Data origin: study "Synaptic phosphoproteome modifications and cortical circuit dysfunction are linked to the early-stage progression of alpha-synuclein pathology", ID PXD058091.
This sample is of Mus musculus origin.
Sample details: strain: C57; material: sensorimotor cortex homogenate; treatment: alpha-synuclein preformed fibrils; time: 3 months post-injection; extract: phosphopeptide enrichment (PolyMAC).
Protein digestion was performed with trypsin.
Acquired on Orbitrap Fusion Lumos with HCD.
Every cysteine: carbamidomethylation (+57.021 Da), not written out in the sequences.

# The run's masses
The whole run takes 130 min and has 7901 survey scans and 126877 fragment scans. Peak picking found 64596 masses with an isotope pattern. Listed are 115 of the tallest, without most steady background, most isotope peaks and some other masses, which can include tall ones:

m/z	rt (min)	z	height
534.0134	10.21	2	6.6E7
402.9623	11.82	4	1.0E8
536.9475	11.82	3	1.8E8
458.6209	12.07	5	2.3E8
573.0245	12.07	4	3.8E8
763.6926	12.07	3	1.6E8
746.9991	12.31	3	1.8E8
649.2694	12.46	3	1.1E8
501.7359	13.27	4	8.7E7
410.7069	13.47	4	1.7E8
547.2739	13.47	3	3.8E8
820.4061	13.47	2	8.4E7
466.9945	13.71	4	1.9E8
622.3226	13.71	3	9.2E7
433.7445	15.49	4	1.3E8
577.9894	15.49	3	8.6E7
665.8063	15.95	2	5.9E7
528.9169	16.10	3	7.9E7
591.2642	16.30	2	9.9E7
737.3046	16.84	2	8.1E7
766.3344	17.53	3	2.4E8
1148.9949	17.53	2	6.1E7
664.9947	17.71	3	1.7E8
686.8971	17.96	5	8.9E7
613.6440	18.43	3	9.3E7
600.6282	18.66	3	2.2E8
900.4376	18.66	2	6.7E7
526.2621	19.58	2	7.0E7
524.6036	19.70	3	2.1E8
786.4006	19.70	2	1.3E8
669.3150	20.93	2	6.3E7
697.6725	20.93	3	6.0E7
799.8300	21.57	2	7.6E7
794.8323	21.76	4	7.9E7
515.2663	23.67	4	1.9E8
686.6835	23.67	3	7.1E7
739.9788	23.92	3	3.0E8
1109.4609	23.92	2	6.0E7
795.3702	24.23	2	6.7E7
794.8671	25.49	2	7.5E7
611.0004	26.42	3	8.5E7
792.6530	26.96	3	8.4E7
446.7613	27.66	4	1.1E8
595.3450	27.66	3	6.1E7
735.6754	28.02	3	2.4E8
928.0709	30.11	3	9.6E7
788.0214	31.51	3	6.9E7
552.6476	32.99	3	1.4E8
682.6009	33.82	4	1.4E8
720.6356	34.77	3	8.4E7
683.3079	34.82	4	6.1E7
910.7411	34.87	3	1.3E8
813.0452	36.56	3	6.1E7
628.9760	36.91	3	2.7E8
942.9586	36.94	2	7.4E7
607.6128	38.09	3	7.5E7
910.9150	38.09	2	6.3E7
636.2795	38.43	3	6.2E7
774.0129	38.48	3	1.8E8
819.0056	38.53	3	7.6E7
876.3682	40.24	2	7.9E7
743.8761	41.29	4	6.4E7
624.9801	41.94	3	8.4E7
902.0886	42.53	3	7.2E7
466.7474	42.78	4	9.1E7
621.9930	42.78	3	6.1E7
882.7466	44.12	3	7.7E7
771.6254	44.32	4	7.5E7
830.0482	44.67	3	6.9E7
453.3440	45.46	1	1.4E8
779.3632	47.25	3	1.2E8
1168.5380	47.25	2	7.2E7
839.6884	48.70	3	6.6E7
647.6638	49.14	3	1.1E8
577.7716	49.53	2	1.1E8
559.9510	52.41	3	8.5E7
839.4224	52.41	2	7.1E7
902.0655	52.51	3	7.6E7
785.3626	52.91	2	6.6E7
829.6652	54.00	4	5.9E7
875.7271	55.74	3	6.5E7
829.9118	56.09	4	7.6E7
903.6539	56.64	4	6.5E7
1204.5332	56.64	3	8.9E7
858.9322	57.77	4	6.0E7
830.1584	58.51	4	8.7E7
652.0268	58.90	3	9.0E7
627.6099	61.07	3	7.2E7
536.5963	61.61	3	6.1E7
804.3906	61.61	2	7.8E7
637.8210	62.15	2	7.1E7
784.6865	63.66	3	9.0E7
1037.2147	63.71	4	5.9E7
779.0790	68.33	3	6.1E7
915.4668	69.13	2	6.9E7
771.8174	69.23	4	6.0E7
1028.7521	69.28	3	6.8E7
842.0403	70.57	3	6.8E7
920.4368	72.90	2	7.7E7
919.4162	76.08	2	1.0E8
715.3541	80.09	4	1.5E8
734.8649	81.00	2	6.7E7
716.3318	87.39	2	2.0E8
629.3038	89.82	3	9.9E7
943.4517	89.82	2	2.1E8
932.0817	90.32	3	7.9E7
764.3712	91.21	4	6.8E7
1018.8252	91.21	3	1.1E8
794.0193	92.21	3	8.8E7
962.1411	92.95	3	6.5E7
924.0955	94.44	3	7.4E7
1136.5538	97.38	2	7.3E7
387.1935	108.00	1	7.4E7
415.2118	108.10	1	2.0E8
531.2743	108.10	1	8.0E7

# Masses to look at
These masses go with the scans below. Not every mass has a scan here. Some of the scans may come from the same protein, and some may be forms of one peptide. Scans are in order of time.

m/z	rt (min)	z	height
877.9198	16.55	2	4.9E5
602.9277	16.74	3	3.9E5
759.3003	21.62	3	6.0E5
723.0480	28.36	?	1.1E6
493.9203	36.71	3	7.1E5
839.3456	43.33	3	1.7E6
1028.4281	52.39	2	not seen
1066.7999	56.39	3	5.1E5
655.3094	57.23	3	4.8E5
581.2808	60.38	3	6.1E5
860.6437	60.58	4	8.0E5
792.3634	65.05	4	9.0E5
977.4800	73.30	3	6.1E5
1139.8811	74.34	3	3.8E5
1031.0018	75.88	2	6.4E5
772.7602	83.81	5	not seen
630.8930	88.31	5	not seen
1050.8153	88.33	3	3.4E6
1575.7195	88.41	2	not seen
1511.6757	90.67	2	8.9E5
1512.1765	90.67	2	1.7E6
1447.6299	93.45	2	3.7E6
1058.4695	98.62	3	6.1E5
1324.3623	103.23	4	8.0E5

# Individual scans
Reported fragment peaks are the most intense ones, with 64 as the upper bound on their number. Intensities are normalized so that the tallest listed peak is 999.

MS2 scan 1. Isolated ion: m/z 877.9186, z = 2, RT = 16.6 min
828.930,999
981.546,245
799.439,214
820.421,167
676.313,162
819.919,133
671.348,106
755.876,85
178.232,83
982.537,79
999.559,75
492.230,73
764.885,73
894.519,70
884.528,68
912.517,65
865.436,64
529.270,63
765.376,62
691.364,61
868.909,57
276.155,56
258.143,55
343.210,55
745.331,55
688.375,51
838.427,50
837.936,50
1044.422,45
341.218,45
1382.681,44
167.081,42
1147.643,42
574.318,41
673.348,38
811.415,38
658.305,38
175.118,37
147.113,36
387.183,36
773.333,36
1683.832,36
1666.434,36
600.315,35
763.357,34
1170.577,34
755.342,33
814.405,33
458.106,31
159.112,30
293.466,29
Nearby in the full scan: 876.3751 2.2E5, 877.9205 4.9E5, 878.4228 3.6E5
Fragment matches: y1 at 147.113 | y2 at 276.155 | y4 at 492.230 | y6 at 676.313 | b3 at 343.210 | b5 at 529.270 | b6 at 600.315 | b7 at 671.348 | b8 at 799.439 | b9 at 912.517 | y2-H2O at 258.143 | y3-H2O at 387.183 | y6-H2O at 658.305 | y7-H3PO4 at 745.331 | b9-H2O at 894.519 | b10-H3PO4 at 981.546 | b14-H3PO4^2+ at 691.364 | b15-H3PO4^2+ at 755.876 | a2 at 159.112 | a9 at 884.528 | precursor-H3PO4^2+ at 828.930 | precursor-H2O^2+ at 868.909
Candidates, best first:
#1 SVRGEAAKLS[+79.9663]PSSEEK (0.85)
#2 SVRGEAAKLSPS[+79.9663]SEEK (0.10)
The doubt is over which residue is modified.

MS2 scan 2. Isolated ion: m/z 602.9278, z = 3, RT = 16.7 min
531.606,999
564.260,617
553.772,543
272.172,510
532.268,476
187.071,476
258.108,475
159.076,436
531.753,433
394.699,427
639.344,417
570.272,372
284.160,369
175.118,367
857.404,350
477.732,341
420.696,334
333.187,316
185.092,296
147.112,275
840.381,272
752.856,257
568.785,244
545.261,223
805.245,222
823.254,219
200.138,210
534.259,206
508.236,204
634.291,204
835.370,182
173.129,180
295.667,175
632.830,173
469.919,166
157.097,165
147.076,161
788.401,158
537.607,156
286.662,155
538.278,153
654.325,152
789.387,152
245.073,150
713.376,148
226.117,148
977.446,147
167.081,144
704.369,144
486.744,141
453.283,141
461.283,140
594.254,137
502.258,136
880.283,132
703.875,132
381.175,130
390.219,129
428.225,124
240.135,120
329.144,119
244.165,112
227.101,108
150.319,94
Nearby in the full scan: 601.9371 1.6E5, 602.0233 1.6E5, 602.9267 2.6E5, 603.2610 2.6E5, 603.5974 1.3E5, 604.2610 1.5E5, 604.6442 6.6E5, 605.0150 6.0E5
Fragment matches: y1 at 175.118 | y3 at 333.187 | y4 at 461.283 | y5^2+ at 295.667 | b2 at 187.071 | b3 at 258.108 | b4 at 329.144 | y5-H2O^2+ at 286.662 | y7-H3PO4^2+ at 394.699 | y9-H3PO4^2+ at 486.744 | b7-H3PO4 at 639.344 | a2 at 159.076 | precursor-H3PO4^3+ at 570.272
Candidates, best first:
#1 GEAAKLS[+79.9663]PSS[+79.9663]EEKASR (0.85)
#2 GEAAKLS[+79.9663]PS[+79.9663]SEEKASR (0.15)
The doubt is over which residue is modified.

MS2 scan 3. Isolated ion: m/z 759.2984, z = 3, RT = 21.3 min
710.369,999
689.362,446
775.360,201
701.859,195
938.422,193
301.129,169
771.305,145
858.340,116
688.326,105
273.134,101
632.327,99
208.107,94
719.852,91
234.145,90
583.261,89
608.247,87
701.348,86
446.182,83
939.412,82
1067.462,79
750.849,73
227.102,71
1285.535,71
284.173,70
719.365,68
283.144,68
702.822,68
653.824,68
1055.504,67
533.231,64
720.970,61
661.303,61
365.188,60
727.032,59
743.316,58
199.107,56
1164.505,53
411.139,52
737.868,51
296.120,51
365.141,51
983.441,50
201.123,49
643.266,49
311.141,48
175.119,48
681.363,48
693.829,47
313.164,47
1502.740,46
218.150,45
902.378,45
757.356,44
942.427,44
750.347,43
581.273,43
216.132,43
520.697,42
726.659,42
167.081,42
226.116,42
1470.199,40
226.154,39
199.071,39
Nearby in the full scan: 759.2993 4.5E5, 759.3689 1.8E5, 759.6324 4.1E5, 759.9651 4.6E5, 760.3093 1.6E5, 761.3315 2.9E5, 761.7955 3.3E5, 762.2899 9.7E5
Fragment matches: y2 at 284.173 | y6 at 688.326 | y7 at 775.360 | y8 at 938.422 | y9 at 1067.462 | y10 at 1164.505 | b2 at 301.129 | b5 at 608.247 | b6 at 771.305 | b7 at 858.340 | y7-H2O at 757.356 | b3-H2O at 446.182 | a2 at 273.134 | a6 at 743.316
Candidates, best first:
#1 HYYSGYSSS[+79.9663]PEYSSESTHK (0.75)
#2 HYYSGYSS[+79.9663]SPEYSSESTHK (0.20)
The doubt is over which residue is modified.

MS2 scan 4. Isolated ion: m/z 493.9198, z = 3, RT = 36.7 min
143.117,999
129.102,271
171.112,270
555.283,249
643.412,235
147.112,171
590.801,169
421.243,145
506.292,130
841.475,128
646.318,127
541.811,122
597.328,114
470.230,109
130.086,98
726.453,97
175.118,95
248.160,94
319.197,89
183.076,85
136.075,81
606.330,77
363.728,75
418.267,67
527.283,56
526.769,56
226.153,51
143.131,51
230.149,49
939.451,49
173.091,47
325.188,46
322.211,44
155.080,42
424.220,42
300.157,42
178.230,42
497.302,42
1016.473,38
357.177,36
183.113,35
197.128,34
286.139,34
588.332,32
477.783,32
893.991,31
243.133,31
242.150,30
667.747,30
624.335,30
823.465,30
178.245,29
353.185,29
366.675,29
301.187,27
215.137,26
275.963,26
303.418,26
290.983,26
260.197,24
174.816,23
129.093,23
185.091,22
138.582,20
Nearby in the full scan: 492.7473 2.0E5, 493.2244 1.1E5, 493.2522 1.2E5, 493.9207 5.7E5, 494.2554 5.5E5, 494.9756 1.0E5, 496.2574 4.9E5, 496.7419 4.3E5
Fragment matches: y1 at 147.112 | y2 at 248.160 | y3 at 319.197 | y4 at 418.267 | y6 at 643.412 | y6^2+ at 322.211 | y8 at 939.451 | y8^2+ at 470.230 | y9^2+ at 526.769 | y10^2+ at 555.283 | y11^2+ at 590.801 | b2 at 171.112 | b3 at 300.157 | y1-H2O at 129.102 | y1-NH3 at 130.086 | y2-H2O at 230.149 | y3-H2O at 301.187 | y7-H3PO4 at 726.453 | y7-H3PO4^2+ at 363.728 | y8-H3PO4 at 841.475 | y8-H3PO4^2+ at 421.243 | y9-H3PO4^2+ at 477.783 | y10-H3PO4^2+ at 506.292 | y11-H3PO4^2+ at 541.811 | y12-H3PO4^2+ at 606.330 | y12-H2O^2+ at 646.318 | b4-H2O at 353.185 | a2 at 143.117 | AT-H2O internal at 155.080 | AT internal at 173.091 | LE-CO internal at 215.137 | PK internal at 226.153 | AGL internal at 242.150 | LE internal at 243.133 | GLD internal at 286.139 | AGLD internal at 357.177
Candidates, best first:
#1 GLEAGLDT[+79.9663]PKVATK (0.99)

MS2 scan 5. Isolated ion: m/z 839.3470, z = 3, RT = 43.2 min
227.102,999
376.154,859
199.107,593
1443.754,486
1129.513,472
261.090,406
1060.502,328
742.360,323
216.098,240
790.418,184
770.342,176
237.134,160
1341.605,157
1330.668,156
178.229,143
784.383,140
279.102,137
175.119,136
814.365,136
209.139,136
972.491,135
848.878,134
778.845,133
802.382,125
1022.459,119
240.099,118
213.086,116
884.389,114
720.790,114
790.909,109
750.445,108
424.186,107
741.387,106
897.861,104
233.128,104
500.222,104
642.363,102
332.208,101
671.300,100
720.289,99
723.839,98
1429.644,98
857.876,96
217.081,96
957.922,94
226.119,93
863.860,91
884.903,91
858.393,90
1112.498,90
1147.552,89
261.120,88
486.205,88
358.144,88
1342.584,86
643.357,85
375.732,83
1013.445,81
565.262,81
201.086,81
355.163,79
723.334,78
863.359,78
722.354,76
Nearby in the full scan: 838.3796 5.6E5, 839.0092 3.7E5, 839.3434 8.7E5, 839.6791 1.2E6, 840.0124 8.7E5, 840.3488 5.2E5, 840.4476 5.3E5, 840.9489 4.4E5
Fragment matches: y2 at 279.102 | y3 at 376.154 | b2 at 216.098 | b4 at 500.222 | b6 at 784.383 | b8 at 1060.502 | b11^2+ at 720.289 | b14^2+ at 863.359 | y2-H2O at 261.090 | y3-H2O at 358.144 | y4-H2O at 486.205 | b9-H3PO4 at 1129.513 | b9-H3PO4^2+ at 565.262 | b11-H3PO4 at 1341.605 | b11-H3PO4^2+ at 671.300 | b13-H3PO4^2+ at 778.845 | b14-H3PO4^2+ at 814.365 | b15-H3PO4^2+ at 857.876 | b15-H2O^2+ at 897.861 | b17-H3PO4^2+ at 957.922 | EQP internal at 355.163 | b11^2+ isotope at 720.790 | b14^2+ isotope at 863.860
Candidates, best first:
#1 TNFHQRFES[+79.9663]PDSQASAEQPEM (0.99)

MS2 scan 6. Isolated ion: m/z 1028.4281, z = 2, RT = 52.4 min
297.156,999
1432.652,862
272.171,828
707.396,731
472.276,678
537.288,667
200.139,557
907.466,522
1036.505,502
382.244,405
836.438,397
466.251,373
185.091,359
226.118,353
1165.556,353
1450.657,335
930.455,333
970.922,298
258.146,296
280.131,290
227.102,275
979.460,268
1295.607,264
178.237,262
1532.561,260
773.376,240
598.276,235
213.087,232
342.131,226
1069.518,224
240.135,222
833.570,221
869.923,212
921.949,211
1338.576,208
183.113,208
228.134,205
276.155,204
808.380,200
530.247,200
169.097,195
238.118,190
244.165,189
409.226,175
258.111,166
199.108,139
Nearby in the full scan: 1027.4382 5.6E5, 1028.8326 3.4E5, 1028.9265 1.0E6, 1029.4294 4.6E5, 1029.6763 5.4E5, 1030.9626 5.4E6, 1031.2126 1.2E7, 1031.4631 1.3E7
Fragment matches: y2 at 272.171 | y3 at 409.226 | y4 at 466.251 | y5 at 537.288 | y7 at 707.396 | y8 at 836.438 | y9 at 907.466 | y10 at 1036.505 | y11 at 1165.556 | b2 at 228.134 | y14-H3PO4 at 1450.657 | b3-H3PO4 at 297.156 | a2 at 200.139
Candidates, best first:
#1 NIS[+79.9663]LS[+79.9663]SEEEAEGLAGHPR (0.60)
#2 NIS[+79.9663]LSS[+79.9663]EEEAEGLAGHPR (0.40)
The doubt is over which residue is modified.

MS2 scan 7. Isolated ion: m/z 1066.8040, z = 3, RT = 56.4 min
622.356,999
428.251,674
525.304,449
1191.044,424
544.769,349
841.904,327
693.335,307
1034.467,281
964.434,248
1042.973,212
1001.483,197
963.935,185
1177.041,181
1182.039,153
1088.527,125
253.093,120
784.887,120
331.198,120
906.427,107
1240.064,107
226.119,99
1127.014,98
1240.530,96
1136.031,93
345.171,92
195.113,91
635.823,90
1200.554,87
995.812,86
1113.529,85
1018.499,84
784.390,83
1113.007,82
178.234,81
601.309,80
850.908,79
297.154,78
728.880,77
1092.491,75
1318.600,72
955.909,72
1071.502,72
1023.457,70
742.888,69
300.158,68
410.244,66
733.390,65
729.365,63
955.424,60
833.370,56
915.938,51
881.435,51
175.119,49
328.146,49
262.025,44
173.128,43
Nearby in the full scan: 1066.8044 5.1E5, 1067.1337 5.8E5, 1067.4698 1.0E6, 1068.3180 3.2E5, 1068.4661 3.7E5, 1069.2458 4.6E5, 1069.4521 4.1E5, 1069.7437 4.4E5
Fragment matches: y3 at 331.198 | y4 at 428.251 | y5 at 525.304 | y6 at 622.356 | b3 at 345.171 | b9 at 1088.527 | b9^2+ at 544.769 | b10^2+ at 601.309 | y4-H2O at 410.244 | y7-NH3 at 733.390 | b3-NH3 at 328.146 | b9-NH3 at 1071.502 | b11-H3PO4^2+ at 635.823 | b12-H3PO4^2+ at 693.335 | b14-H2O^2+ at 833.370 | b15-H3PO4^2+ at 850.908 | b16-NH3^2+ at 955.909 | PP internal at 195.113 | QP internal at 226.119 | PAQ internal at 297.154
Candidates, best first:
#1 MGRFPVREDLS[+79.9663]DVTDEDT[+79.9663]GPAQPPPPSK (0.55)
#2 MGRFPVREDLS[+79.9663]DVT[+79.9663]DEDTGPAQPPPPSK (0.35)
The doubt is over which residue is modified.

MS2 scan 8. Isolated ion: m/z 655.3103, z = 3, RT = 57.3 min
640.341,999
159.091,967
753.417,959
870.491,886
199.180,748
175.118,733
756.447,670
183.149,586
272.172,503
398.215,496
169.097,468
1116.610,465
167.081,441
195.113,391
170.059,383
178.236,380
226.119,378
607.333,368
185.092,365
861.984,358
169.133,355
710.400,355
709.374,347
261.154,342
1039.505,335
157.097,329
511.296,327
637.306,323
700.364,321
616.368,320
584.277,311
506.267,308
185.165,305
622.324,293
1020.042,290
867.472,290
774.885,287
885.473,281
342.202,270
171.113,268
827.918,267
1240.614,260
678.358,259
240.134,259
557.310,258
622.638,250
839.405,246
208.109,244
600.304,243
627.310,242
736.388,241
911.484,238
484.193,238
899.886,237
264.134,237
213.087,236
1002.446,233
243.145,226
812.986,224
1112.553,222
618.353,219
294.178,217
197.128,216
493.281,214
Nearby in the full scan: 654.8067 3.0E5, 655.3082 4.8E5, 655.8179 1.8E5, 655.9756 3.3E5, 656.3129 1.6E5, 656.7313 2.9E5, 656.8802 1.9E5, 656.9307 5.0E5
Fragment matches: y2 at 261.154 | y3 at 398.215 | y4 at 511.296 | y5 at 640.341 | y6 at 753.417 | y10 at 1240.614 | y2-H2O at 243.145 | y5-H2O at 622.324 | y6-NH3 at 736.388 | precursor-H3PO4^3+ at 622.638 | immonium W at 159.091
Candidates, best first:
#1 WQNKS[+79.9663]MENLIELHNK (0.85)

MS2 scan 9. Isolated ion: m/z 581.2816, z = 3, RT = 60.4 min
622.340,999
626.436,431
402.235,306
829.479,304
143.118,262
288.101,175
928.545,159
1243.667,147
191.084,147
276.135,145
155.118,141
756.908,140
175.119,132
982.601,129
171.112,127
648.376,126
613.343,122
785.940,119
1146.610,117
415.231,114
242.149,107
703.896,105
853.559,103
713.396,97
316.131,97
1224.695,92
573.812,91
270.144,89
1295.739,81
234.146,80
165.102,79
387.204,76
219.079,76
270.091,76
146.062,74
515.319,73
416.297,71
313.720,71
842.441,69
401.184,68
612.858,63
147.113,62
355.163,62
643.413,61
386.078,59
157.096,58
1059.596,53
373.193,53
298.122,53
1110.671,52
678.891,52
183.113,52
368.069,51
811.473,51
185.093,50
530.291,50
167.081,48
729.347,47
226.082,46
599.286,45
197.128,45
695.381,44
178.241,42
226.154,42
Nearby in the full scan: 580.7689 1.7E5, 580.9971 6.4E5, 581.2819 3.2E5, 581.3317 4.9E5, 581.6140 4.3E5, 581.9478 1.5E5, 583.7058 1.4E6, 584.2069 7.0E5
Fragment matches: y1 at 147.113 | y2 at 234.146 | y4 at 402.235 | y5 at 515.319 | y6 at 643.413 | y8 at 829.479 | y9 at 928.545 | y10 at 1059.596 | y10^2+ at 530.291 | y11 at 1146.610 | y11^2+ at 573.812 | y12 at 1243.667 | y12^2+ at 622.340 | b2 at 219.079 | b3 at 386.078 | y8-H2O at 811.473 | y14-H3PO4^2+ at 713.396 | y15-H3PO4^2+ at 756.908 | b3-H3PO4 at 288.101 | b3-H2O at 368.069 | b4-H3PO4 at 401.184 | a2 at 191.084 | VG internal at 157.096 | PS-H2O internal at 167.081 | PS internal at 185.093 | PSM-H2O internal at 298.122 | PSM internal at 316.131
Candidates, best first:
#1 MSS[+79.9663]IPSMVGEKLPASK (0.95)
Looks chimeric with: AVFQANQENLPILKR [z=3] - b2 at 171.112 | y1 at 175.119 | y3 at 416.297 | y5 at 626.436 | y7 at 853.559 | y8 at 982.601 | y11 at 1295.739

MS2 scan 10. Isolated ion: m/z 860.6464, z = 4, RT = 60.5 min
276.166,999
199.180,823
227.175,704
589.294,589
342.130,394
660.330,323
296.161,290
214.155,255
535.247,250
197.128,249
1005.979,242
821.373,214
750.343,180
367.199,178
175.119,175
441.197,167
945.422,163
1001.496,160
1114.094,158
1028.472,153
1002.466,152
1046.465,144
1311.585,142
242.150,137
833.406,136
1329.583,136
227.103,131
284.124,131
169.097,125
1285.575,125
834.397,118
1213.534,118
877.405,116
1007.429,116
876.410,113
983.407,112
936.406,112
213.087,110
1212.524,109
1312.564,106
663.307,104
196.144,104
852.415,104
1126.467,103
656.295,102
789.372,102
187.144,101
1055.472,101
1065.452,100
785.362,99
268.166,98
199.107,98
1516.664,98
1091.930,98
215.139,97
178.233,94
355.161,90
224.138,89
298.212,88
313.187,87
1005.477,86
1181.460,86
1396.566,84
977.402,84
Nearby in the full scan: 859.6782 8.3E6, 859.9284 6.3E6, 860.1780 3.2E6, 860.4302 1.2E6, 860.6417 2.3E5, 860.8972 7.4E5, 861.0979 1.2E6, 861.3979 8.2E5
Fragment matches: y1 at 175.119 | y2 at 276.166 | y5 at 589.294 | y6 at 660.330 | y7 at 789.372 | y8 at 876.410 | b2 at 242.150 | b3 at 313.187 | b29^3+ at 1055.472 | y9-H3PO4 at 945.422 | y10-H3PO4 at 1046.465 | y13-H3PO4 at 1329.583 | b2-H2O at 224.138 | b3-NH3 at 296.161 | b4-NH3 at 367.199 | a2 at 214.155 | ADP internal at 284.124 | y8 isotope at 877.405
Candidates, best first:
#1 QLAALTLEDEEEVKKEADPGETS[+79.9663]SEAPSETR (0.75)
#2 QLAALTLEDEEEVKKEADPGETSS[+79.9663]EAPSETR (0.10)
#3 QLAALTLEDEEEVKKEADPGET[+79.9663]SSEAPSETR (0.05)
The doubt is over which residue is modified.

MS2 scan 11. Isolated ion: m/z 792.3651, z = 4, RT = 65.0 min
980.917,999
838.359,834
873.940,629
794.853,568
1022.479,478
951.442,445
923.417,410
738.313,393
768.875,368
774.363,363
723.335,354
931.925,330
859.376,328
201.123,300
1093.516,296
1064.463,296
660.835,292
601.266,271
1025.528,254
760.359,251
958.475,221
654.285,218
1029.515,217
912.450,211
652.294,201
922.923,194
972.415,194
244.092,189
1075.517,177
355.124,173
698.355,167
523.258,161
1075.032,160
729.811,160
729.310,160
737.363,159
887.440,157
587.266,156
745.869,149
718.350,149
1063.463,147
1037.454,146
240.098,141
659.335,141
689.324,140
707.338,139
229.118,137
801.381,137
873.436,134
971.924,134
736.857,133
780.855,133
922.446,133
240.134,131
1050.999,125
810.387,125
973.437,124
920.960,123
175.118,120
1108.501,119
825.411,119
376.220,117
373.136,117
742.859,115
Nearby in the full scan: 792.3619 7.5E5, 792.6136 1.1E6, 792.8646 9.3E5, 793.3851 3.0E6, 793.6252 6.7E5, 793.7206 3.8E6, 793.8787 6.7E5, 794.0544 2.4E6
Fragment matches: y3 at 376.220 | y4 at 523.258 | y5 at 652.294 | y6 at 723.335 | y7 at 838.359 | y8 at 951.442 | y9 at 1022.479 | y10 at 1093.516 | b14^2+ at 738.313 | b15^2+ at 794.853 | b16^2+ at 859.376 | b17^2+ at 923.417 | b18^2+ at 980.917 | b18^3+ at 654.285 | b19^2+ at 1037.454 | b21^2+ at 1108.501 | y6-CH4SO at 659.335 | y7-CH4SO at 774.363 | y10-CH4SO at 1029.515 | y14-H2O^2+ at 780.855 | b10-H3PO4 at 1075.517 | b14-H3PO4^2+ at 689.324 | b14-H2O^2+ at 729.310 | b14-NH3^2+ at 729.811 | b15-H3PO4^2+ at 745.869 | b16-H3PO4^2+ at 810.387 | b18-H3PO4^2+ at 931.925 | b18-H2O^2+ at 971.924 | b18-NH3^2+ at 972.415 | b20-NH3^2+ at 1064.463 | DL-CO internal at 201.123 | DL internal at 229.118 | QD internal at 244.092 | EQD-H2O internal at 355.124 | EQD internal at 373.136
Candidates, best first:
#1 KKSEPSS[+79.9663]PDHGSSAIEQDLAALDAEM[+15.9949]TQK (0.55)
#2 KKS[+79.9663]EPSSPDHGSSAIEQDLAALDAEM[+15.9949]TQK (0.20)
#3 KKSEPS[+79.9663]SPDHGSSAIEQDLAALDAEM[+15.9949]TQK (0.20)
The doubt is over which residue is modified.

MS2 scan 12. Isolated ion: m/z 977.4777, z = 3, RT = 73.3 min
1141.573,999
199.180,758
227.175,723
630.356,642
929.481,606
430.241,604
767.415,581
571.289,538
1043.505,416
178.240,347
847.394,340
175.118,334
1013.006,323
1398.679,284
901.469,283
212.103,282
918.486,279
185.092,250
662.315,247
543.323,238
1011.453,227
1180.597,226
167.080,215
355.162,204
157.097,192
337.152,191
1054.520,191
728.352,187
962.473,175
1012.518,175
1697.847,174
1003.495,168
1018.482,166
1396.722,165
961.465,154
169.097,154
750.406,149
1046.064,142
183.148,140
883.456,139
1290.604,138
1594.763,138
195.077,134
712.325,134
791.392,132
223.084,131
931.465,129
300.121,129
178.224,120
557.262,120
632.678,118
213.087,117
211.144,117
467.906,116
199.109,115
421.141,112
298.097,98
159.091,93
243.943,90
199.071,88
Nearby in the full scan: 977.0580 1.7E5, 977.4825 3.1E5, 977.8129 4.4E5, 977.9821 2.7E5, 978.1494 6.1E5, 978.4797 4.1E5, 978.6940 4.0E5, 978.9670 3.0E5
Fragment matches: y1 at 175.118 | y4 at 430.241 | y5 at 543.323 | y6 at 630.356 | y7 at 767.415 | y10 at 1141.573 | y10^2+ at 571.289 | y13 at 1398.679 | b2 at 227.175 | a2 at 199.180 | PS-CO internal at 157.097 | PS-H2O internal at 167.080 | LP-CO internal at 183.148 | PS internal at 185.092 | TP internal at 199.109 | LP internal at 211.144 | PN internal at 212.103 | DP internal at 213.087 | DPS internal at 300.121 | GAEP internal at 355.162
Candidates, best first:
#1 LLLDPSSTPT[+79.9663]KALN[+0.9840]GAEPNYHSLPSAR (0.85)

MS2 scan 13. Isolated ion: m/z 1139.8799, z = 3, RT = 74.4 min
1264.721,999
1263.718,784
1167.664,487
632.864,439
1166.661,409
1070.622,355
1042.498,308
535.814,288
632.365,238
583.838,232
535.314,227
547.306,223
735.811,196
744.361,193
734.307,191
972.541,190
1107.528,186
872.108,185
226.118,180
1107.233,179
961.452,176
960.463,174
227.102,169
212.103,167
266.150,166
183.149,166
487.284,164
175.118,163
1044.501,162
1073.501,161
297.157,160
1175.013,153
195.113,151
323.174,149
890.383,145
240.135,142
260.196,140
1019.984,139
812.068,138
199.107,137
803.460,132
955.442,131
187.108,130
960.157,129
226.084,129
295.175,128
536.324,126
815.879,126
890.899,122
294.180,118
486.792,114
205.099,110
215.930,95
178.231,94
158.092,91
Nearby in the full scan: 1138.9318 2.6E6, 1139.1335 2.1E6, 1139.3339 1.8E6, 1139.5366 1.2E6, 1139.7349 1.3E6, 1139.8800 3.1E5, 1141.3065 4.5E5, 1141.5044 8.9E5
Fragment matches: y1 at 175.118 | y5 at 547.306 | y9^2+ at 486.792 | y10^2+ at 535.314 | y11 at 1166.661 | y11^2+ at 583.838 | y12 at 1263.718 | y12^2+ at 632.365 | b6 at 744.361 | y1-NH3 at 158.092 | GPA internal at 226.118 | PAQ internal at 297.157 | QPP internal at 323.174 | y10^2+ isotope at 535.814 | y12^2+ isotope at 632.864 | y11 isotope at 1167.664 | y12 isotope at 1264.721
Candidates, best first:
#1 FPVREDLS[+79.9663]DVTDEDTGPAQPPPPSKLPGAFR as its M+2 isotope (0.45)
#2 FPVREDLSDVT[+79.9663]DEDTGPAQPPPPSKLPGAFR as its M+2 isotope (0.10)
The doubt is over which residue is modified.

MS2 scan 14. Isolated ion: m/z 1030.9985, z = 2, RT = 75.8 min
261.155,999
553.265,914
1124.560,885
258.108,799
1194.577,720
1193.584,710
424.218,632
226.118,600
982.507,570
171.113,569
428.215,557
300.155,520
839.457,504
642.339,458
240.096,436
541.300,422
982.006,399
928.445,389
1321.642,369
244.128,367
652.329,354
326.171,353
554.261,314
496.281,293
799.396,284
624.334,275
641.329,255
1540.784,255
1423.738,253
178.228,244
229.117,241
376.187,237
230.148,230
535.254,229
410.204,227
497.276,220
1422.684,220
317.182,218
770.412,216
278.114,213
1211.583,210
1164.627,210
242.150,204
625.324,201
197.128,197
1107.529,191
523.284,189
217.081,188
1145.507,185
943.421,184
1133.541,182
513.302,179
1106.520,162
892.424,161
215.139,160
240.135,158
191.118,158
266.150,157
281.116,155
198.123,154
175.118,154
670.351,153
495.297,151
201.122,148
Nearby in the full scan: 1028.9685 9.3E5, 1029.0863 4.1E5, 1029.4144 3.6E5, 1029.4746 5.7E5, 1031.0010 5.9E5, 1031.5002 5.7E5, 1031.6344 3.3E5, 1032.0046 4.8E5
Fragment matches: y2 at 261.155 | y3 at 424.218 | y4 at 553.265 | y5 at 652.329 | y6 at 799.396 | y7 at 928.445 | y9 at 1124.560 | b2 at 171.113 | b3 at 300.155 | b4 at 428.215 | b5 at 541.300 | b6 at 642.339 | y2-NH3 at 244.128 | y4-H2O at 535.254 | y9-NH3 at 1107.529 | y10-H3PO4 at 1193.584 | b4-H2O at 410.204 | b5-H2O at 523.284 | b6-H2O at 624.334 | b6-NH3 at 625.324 | b8-H3PO4 at 839.457 | b11-H3PO4 at 1164.627 | b14-H3PO4^2+ at 770.412 | b15-NH3^2+ at 892.424 | a5 at 513.302 | precursor-H3PO4^2+ at 982.006 | PV internal at 197.128 | VE-CO internal at 201.122 | LT internal at 215.139 | VE internal at 229.117 | TK internal at 230.148 | EQ-H2O internal at 240.096 | QL internal at 242.150 | EQ internal at 258.108 | YN internal at 278.114 | PVE internal at 326.171 | VEF internal at 376.187 | precursor-H3PO4^2+ isotope at 982.507 | y10-H3PO4 isotope at 1194.577
Candidates, best first:
#1 GLEQLTKS[+79.9663]PVEFVEYNK (0.80)
#2 GLEQLT[+79.9663]KSPVEFVEYNK (0.15)
The doubt is over which residue is modified.

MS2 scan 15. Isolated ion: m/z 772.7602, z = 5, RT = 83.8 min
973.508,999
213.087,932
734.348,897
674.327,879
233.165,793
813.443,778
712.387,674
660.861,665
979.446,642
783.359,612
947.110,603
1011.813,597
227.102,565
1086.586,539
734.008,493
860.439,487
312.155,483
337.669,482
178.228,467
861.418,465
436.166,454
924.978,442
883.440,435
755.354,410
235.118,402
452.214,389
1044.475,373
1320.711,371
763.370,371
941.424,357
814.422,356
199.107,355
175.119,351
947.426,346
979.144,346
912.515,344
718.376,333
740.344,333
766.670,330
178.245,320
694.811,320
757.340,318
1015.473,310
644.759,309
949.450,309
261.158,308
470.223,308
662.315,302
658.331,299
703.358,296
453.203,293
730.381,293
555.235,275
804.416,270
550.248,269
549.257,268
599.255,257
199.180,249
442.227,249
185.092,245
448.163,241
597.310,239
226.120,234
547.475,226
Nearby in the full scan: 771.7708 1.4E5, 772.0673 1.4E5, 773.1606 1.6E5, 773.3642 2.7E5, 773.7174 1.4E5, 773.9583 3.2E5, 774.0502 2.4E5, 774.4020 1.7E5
Fragment matches: y1 at 175.119 | y5 at 674.327 | y5^2+ at 337.669 | y7 at 860.439 | y8 at 973.508 | y9 at 1086.586 | y11 at 1320.711 | y11^2+ at 660.861 | y18^2+ at 924.978 | y27^3+ at 979.446 | b2 at 261.158 | b7 at 730.381 | a2 at 233.165 | PDV internal at 312.155 | PDVSA internal at 470.223 | PPPEE internal at 550.248
Candidates, best first:
#1 FLPDVSAPPPEEPHS[+79.9663]DSEGAGSGAQPHLLSVPELCR (0.55)
#2 FLPDVSAPPPEEPHSDS[+79.9663]EGAGSGAQPHLLSVPELCR (0.25)
#3 FLPDVS[+79.9663]APPPEEPHSDSEGAGSGAQPHLLSVPELCR (0.05)
The doubt is over which residue is modified.

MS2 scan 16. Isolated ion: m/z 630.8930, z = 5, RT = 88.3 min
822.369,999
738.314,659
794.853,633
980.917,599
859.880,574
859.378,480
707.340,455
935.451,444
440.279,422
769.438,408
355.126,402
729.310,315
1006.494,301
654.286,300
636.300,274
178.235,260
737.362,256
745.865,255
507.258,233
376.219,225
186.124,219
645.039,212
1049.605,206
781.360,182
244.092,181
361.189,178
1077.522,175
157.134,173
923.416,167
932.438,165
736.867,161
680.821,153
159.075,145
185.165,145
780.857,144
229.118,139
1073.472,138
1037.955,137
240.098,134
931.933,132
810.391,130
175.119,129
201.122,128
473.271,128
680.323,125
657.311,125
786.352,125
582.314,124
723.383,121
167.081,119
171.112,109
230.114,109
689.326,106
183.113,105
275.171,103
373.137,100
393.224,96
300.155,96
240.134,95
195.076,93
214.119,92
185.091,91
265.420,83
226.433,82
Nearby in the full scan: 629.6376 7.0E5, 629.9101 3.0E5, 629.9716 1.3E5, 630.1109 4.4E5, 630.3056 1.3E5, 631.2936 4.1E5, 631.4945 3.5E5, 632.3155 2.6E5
Fragment matches: y2 at 275.171 | y3 at 376.219 | y4 at 507.258 | y5 at 636.300 | y6 at 707.340 | y7 at 822.369 | y8 at 935.451 | y9 at 1006.494 | y10 at 1077.522 | b4 at 473.271 | b14^2+ at 738.314 | b15^2+ at 794.853 | b16^2+ at 859.378 | b17^2+ at 923.416 | b18^2+ at 980.917 | b18^3+ at 654.286 | y6-H2O at 689.326 | b14-H2O^2+ at 729.310 | b15-H3PO4^2+ at 745.865 | b15-NH3^2+ at 786.352 | b16-H3PO4^2+ at 810.391 | b18-H3PO4^2+ at 931.933 | SA internal at 159.075 | PS-H2O internal at 167.081 | PS internal at 185.091 | DL-CO internal at 201.122 | DL internal at 229.118 | TQ internal at 230.114 | QD internal at 244.092 | DLA internal at 300.155 | EQD-H2O internal at 355.126 | EQD internal at 373.137 | b16^2+ isotope at 859.880 | b18-H3PO4^2+ isotope at 932.438
Candidates, best first:
#1 KKSEPSS[+79.9663]PDHGSSAIEQDLAALDAEMTQK (0.60)
#2 KKSEPS[+79.9663]SPDHGSSAIEQDLAALDAEMTQK (0.25)
#3 KKSEPSSPDHGS[+79.9663]SAIEQDLAALDAEMTQK (0.10)
The doubt is over which residue is modified.

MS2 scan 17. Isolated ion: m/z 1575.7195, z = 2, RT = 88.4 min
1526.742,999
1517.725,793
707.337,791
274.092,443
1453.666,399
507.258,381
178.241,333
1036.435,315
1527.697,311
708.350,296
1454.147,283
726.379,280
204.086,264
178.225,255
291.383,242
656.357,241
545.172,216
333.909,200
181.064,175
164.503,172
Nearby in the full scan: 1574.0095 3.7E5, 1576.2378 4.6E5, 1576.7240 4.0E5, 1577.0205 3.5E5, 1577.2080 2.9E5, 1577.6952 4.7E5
Fragment matches: y4 at 507.258 | y6 at 707.337 | b9 at 1036.435 | b7-H3PO4 at 726.379 | b28-H3PO4^2+ at 1453.666 | precursor-H3PO4^2+ at 1526.742
Candidates, best first:
#1 KKSEPSS[+79.9663]PDHGSSAIEQDLAALDAEMTQK (0.40)
#2 KKS[+79.9663]EPSSPDHGSSAIEQDLAALDAEMTQK (0.05)
#3 KKSEPS[+79.9663]SPDHGSSAIEQDLAALDAEMTQK (0.05)
The doubt is over which residue is modified.

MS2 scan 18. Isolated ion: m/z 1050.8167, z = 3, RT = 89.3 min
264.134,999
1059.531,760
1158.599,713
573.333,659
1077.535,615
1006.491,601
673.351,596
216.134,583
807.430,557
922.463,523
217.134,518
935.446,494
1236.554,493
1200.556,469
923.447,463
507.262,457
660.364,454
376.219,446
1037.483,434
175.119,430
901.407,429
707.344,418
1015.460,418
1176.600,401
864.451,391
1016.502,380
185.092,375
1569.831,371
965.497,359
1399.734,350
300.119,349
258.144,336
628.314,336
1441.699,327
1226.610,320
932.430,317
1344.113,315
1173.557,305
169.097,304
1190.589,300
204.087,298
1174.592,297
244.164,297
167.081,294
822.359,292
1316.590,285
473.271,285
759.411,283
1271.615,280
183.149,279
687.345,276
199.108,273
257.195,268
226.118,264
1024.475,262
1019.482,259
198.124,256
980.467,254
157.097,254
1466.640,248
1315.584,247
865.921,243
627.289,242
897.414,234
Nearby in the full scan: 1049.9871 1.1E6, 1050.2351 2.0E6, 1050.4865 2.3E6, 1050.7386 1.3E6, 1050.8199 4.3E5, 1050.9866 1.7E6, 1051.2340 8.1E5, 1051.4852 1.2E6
Fragment matches: y3 at 376.219 | y4 at 507.262 | y6 at 707.344 | y7 at 822.359 | y8 at 935.446 | y9 at 1006.491 | y10 at 1077.535 | y11 at 1190.589 | b2 at 257.195 | b4 at 473.271 | y2-NH3 at 258.144 | y10-H2O at 1059.531 | y19-H2O^2+ at 980.467 | b23-H3PO4^2+ at 1173.557
Candidates, best first:
#1 KKSEPSS[+79.9663]PDHGSSAIEQDLAALDAEMTQK (0.35)
#2 KKSEPSSPDHGS[+79.9663]SAIEQDLAALDAEMTQK (0.20)
#3 KKSEPSSPDHGSS[+79.9663]AIEQDLAALDAEMTQK (0.20)
#4 KKSEPS[+79.9663]SPDHGSSAIEQDLAALDAEMTQK (0.10)
The doubt is over which residue is modified.

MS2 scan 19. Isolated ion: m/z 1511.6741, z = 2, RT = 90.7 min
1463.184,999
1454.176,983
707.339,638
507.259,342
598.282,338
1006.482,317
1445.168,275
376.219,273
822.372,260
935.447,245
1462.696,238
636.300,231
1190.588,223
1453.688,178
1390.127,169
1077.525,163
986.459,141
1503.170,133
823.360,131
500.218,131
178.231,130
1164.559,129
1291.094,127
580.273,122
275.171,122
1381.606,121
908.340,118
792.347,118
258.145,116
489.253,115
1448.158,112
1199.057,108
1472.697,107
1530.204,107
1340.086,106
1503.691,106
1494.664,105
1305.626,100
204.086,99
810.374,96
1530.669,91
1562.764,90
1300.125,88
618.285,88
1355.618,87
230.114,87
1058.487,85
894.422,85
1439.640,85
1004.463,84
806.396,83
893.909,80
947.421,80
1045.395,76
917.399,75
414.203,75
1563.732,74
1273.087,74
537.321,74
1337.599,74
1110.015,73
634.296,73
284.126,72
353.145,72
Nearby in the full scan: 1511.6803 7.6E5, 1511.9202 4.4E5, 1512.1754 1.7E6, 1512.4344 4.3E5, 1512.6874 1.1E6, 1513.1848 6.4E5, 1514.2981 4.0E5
Fragment matches: y2 at 275.171 | y3 at 376.219 | y4 at 507.259 | y5 at 636.300 | y6 at 707.339 | y7 at 822.372 | y8 at 935.447 | y9 at 1006.482 | y10 at 1077.525 | y12 at 1305.626 | b8 at 908.340 | b9 at 1045.395 | y2-NH3 at 258.145 | y4-H2O at 489.253 | y5-H2O at 618.285 | b6-H3PO4 at 598.282 | b9-H3PO4 at 947.421 | precursor-H3PO4^2+ at 1462.696 | precursor-NH3^2+ at 1503.170 | TQ internal at 230.114
Candidates, best first:
#1 KSEPSS[+79.9663]PDHGSSAIEQDLAALDAEMTQK (0.55)
#2 KS[+79.9663]EPSSPDHGSSAIEQDLAALDAEMTQK (0.25)
#3 KSEPS[+79.9663]SPDHGSSAIEQDLAALDAEMTQK (0.20)
The doubt is over which residue is modified.

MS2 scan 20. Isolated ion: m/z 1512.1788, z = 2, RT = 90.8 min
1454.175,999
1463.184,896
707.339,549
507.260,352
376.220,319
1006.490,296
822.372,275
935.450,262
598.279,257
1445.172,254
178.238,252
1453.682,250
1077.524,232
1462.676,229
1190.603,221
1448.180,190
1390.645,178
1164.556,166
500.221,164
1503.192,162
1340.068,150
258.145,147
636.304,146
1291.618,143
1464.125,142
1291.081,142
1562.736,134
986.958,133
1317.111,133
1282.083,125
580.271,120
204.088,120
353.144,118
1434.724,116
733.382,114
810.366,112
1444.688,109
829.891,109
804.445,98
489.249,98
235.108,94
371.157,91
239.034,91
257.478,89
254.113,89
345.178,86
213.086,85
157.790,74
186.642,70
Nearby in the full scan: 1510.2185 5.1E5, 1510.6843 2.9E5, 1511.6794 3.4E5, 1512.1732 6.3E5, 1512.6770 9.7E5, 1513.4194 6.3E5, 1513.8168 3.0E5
Fragment matches: y3 at 376.220 | y4 at 507.260 | y5 at 636.304 | y6 at 707.339 | y7 at 822.372 | y8 at 935.450 | y9 at 1006.490 | y10 at 1077.524 | y11 at 1190.603 | y14 at 1562.736 | b3 at 345.178 | y2-NH3 at 258.145 | y4-H2O at 489.249 | b6-H3PO4 at 598.279 | b8-H3PO4 at 810.366 | precursor-H3PO4^2+ at 1462.676 | PD internal at 213.086 | precursor-H3PO4^2+ isotope at 1463.184
Candidates, best first:
#1 KSEPSS[+79.9663]PDHGSSAIEQDLAALDAEMTQK as its M+1 isotope (0.75)
#2 KSEPS[+79.9663]SPDHGSSAIEQDLAALDAEMTQK as its M+1 isotope (0.15)
The doubt is over which residue is modified.

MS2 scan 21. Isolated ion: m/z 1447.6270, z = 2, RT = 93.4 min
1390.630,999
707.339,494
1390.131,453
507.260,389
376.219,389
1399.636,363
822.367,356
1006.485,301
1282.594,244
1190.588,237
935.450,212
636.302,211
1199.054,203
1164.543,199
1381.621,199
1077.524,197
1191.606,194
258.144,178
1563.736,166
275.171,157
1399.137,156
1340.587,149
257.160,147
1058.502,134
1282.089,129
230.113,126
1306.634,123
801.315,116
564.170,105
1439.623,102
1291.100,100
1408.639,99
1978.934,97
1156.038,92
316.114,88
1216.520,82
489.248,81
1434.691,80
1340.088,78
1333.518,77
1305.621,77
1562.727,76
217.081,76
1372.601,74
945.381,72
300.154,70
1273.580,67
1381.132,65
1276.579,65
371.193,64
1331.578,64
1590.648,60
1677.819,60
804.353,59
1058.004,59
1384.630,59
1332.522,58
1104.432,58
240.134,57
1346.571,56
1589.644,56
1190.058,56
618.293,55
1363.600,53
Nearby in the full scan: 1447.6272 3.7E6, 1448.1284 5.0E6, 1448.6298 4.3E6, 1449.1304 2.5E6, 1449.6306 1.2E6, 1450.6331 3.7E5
Fragment matches: y2 at 275.171 | y3 at 376.219 | y4 at 507.260 | y5 at 636.302 | y6 at 707.339 | y7 at 822.367 | y8 at 935.450 | y9 at 1006.485 | y10 at 1077.524 | y14 at 1562.727 | y20^2+ at 1058.004 | b2 at 217.081 | b13 at 1332.522 | y2-H2O at 257.160 | y2-NH3 at 258.144 | y4-H2O at 489.248 | y5-H2O at 618.293 | y7-H2O at 804.353 | y23-NH3^2+ at 1199.054 | DLA internal at 300.154 | DAE internal at 316.114 | IEQ internal at 371.193 | PS[+79.9663]SPD internal at 564.170 | y20^2+ isotope at 1058.502 | b13 isotope at 1333.518
Candidates, best first:
#1 SEPS[+79.9663]SPDHGSSAIEQDLAALDAEMTQK (0.45)
#2 SEPSS[+79.9663]PDHGSSAIEQDLAALDAEMTQK (0.30)
#3 S[+79.9663]EPSSPDHGSSAIEQDLAALDAEMTQK (0.20)
The doubt is over which residue is modified.

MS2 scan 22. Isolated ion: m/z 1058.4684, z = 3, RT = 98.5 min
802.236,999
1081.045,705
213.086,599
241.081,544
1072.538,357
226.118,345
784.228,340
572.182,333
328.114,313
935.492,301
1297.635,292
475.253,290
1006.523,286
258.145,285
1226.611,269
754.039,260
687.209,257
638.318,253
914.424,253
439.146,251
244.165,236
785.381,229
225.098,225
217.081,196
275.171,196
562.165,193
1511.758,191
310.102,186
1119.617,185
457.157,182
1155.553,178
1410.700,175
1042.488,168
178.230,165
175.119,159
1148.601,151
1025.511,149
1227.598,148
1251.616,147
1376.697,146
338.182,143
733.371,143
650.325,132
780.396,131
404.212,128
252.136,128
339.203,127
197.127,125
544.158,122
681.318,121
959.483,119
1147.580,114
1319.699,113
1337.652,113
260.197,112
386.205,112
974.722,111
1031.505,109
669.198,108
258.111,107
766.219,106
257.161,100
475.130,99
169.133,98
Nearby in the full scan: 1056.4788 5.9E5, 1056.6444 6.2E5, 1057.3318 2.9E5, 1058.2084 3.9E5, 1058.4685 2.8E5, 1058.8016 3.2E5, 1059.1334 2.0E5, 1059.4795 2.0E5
Fragment matches: y2 at 275.171 | y3 at 404.212 | y4 at 475.253 | y5 at 638.318 | y6 at 785.381 | y7 at 914.424 | y8 at 1042.488 | y9 at 1155.553 | y10 at 1226.611 | y11 at 1297.635 | y12 at 1410.700 | y13 at 1511.758 | y19^2+ at 1081.045 | y2-H2O at 257.161 | y2-NH3 at 258.145 | y3-H2O at 386.205 | y17-H2O^2+ at 959.483 | y19-NH3^2+ at 1072.538 | b2-H3PO4 at 241.081 | b3-H3PO4 at 328.114 | b4-H3PO4 at 457.157 | b5-H3PO4 at 572.182 | b6-H3PO4 at 687.209 | b7-H3PO4 at 802.236 | ES internal at 217.081 | SH internal at 225.098 | PQ internal at 226.118 | IPQ internal at 339.203 | EDDD internal at 475.130 | PQLSSH internal at 650.325
Candidates, best first:
#1 [+42.0106]-S[+79.9663]ESEDDDIPQLSSHTLAALQEFYAEQK (0.70)
#2 [+42.0106]-SES[+79.9663]EDDDIPQLSSHTLAALQEFYAEQK (0.25)
The doubt is over which residue is modified.

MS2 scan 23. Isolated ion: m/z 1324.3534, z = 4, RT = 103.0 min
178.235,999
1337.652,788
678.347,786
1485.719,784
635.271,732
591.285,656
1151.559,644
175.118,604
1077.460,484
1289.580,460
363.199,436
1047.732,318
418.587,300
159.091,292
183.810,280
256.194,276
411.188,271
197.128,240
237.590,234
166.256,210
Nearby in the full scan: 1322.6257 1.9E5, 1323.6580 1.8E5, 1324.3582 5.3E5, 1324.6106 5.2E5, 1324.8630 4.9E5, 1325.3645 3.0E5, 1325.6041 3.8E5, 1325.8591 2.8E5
Fragment matches: none made
Candidates, best first: none found

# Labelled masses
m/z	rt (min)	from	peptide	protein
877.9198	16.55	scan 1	SVRGEAAKLS[+79.9663]PSSEEK (site uncertain)	Dnajb2
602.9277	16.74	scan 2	GEAAKLS[+79.9663]PSS[+79.9663]EEKASR (site uncertain)	Dnajb2
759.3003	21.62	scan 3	HYYSGYSSS[+79.9663]PEYSSESTHK (site uncertain)	Elfn2
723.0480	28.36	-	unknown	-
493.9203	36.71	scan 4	GLEAGLDT[+79.9663]PKVATK	Elfn2
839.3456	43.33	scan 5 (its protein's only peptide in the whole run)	TNFHQRFES[+79.9663]PDSQASAEQPEM	Vps26a (rests on one peptide)
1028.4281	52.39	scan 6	NIS[+79.9663]LS[+79.9663]SEEEAEGLAGHPR (site uncertain)	Rabl6
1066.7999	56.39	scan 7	MGRFPVREDLS[+79.9663]DVTDEDT[+79.9663]GPAQPPPPSK (site uncertain)	Rabl6
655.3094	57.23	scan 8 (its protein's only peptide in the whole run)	WQNKS[+79.9663]MENLIELHNK	Tulp3 (rests on one peptide)
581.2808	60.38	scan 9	MSS[+79.9663]IPSMVGEKLPASK	Elfn2
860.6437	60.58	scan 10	QLAALTLEDEEEVKKEADPGETS[+79.9663]SEAPSETR (site uncertain)	Plcb1
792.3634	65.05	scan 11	KKSEPSS[+79.9663]PDHGSSAIEQDLAALDAEM[+15.9949]TQK (site uncertain)	Plcb1
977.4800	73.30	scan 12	LLLDPSSTPT[+79.9663]KALN[+0.9840]GAEPNYHSLPSAR	Lamtor1
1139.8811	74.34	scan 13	FPVREDLS[+79.9663]DVTDEDTGPAQPPPPSKLPGAFR as its M+2 isotope (only a guess)	Rabl6, if the peptide is right
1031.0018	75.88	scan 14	GLEQLTKS[+79.9663]PVEFVEYNK (site uncertain)	Plcb1
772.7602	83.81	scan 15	FLPDVSAPPPEEPHS[+79.9663]DSEGAGSGAQPHLLSVPELCR (site uncertain)	Retreg2
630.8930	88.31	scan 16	KKSEPSS[+79.9663]PDHGSSAIEQDLAALDAEMTQK (site uncertain)	Plcb1
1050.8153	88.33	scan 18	KKSEPSS[+79.9663]PDHGSSAIEQDLAALDAEMTQK (site uncertain)	Plcb1
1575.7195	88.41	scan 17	KKSEPSS[+79.9663]PDHGSSAIEQDLAALDAEMTQK (only a guess)	Plcb1, if the peptide is right
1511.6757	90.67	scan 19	KSEPSS[+79.9663]PDHGSSAIEQDLAALDAEMTQK (site uncertain)	Plcb1
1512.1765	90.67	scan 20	KSEPSS[+79.9663]PDHGSSAIEQDLAALDAEMTQK as its M+1 isotope (site uncertain)	Plcb1
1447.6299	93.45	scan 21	SEPS[+79.9663]SPDHGSSAIEQDLAALDAEMTQK (site uncertain)	Plcb1
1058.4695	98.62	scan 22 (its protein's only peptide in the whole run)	[+42.0106]-S[+79.9663]ESEDDDIPQLSSHTLAALQEFYAEQK (site uncertain)	Eef1akmt1 (rests on one peptide)
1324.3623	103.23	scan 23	unknown	-

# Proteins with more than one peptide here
- Scans 1 and 2: 2 peptides of DnaJ homolog subfamily B member 2 (Dnajb2, Q9QYI5). These scans cover residues 302-320 of its 324 residues.
- Scans 3, 4 and 9: 3 peptides of Protein phosphatase 1 regulatory subunit 29 (Elfn2, Q68FM6). These scans cover residues 470-499 and 753-771 of its 823 residues.
- Scans 6 and 7: 2 peptides of Rab-like protein 6 (Rabl6, Q5U3K5). These scans cover residues 478-495 and 584-611 of its 725 residues. Scan 13 may belong here too.
- Scans 10, 11, 14, 16, 18, 19, 20 and 21: 5 peptides of 1-phosphatidylinositol 4,5-bisphosphate phosphodiesterase beta-1 (Plcb1, Q9Z1B3). These scans cover residues 575-591, 826-856 and 976-1004 of its 1216 residues. Scan 17 may belong here too.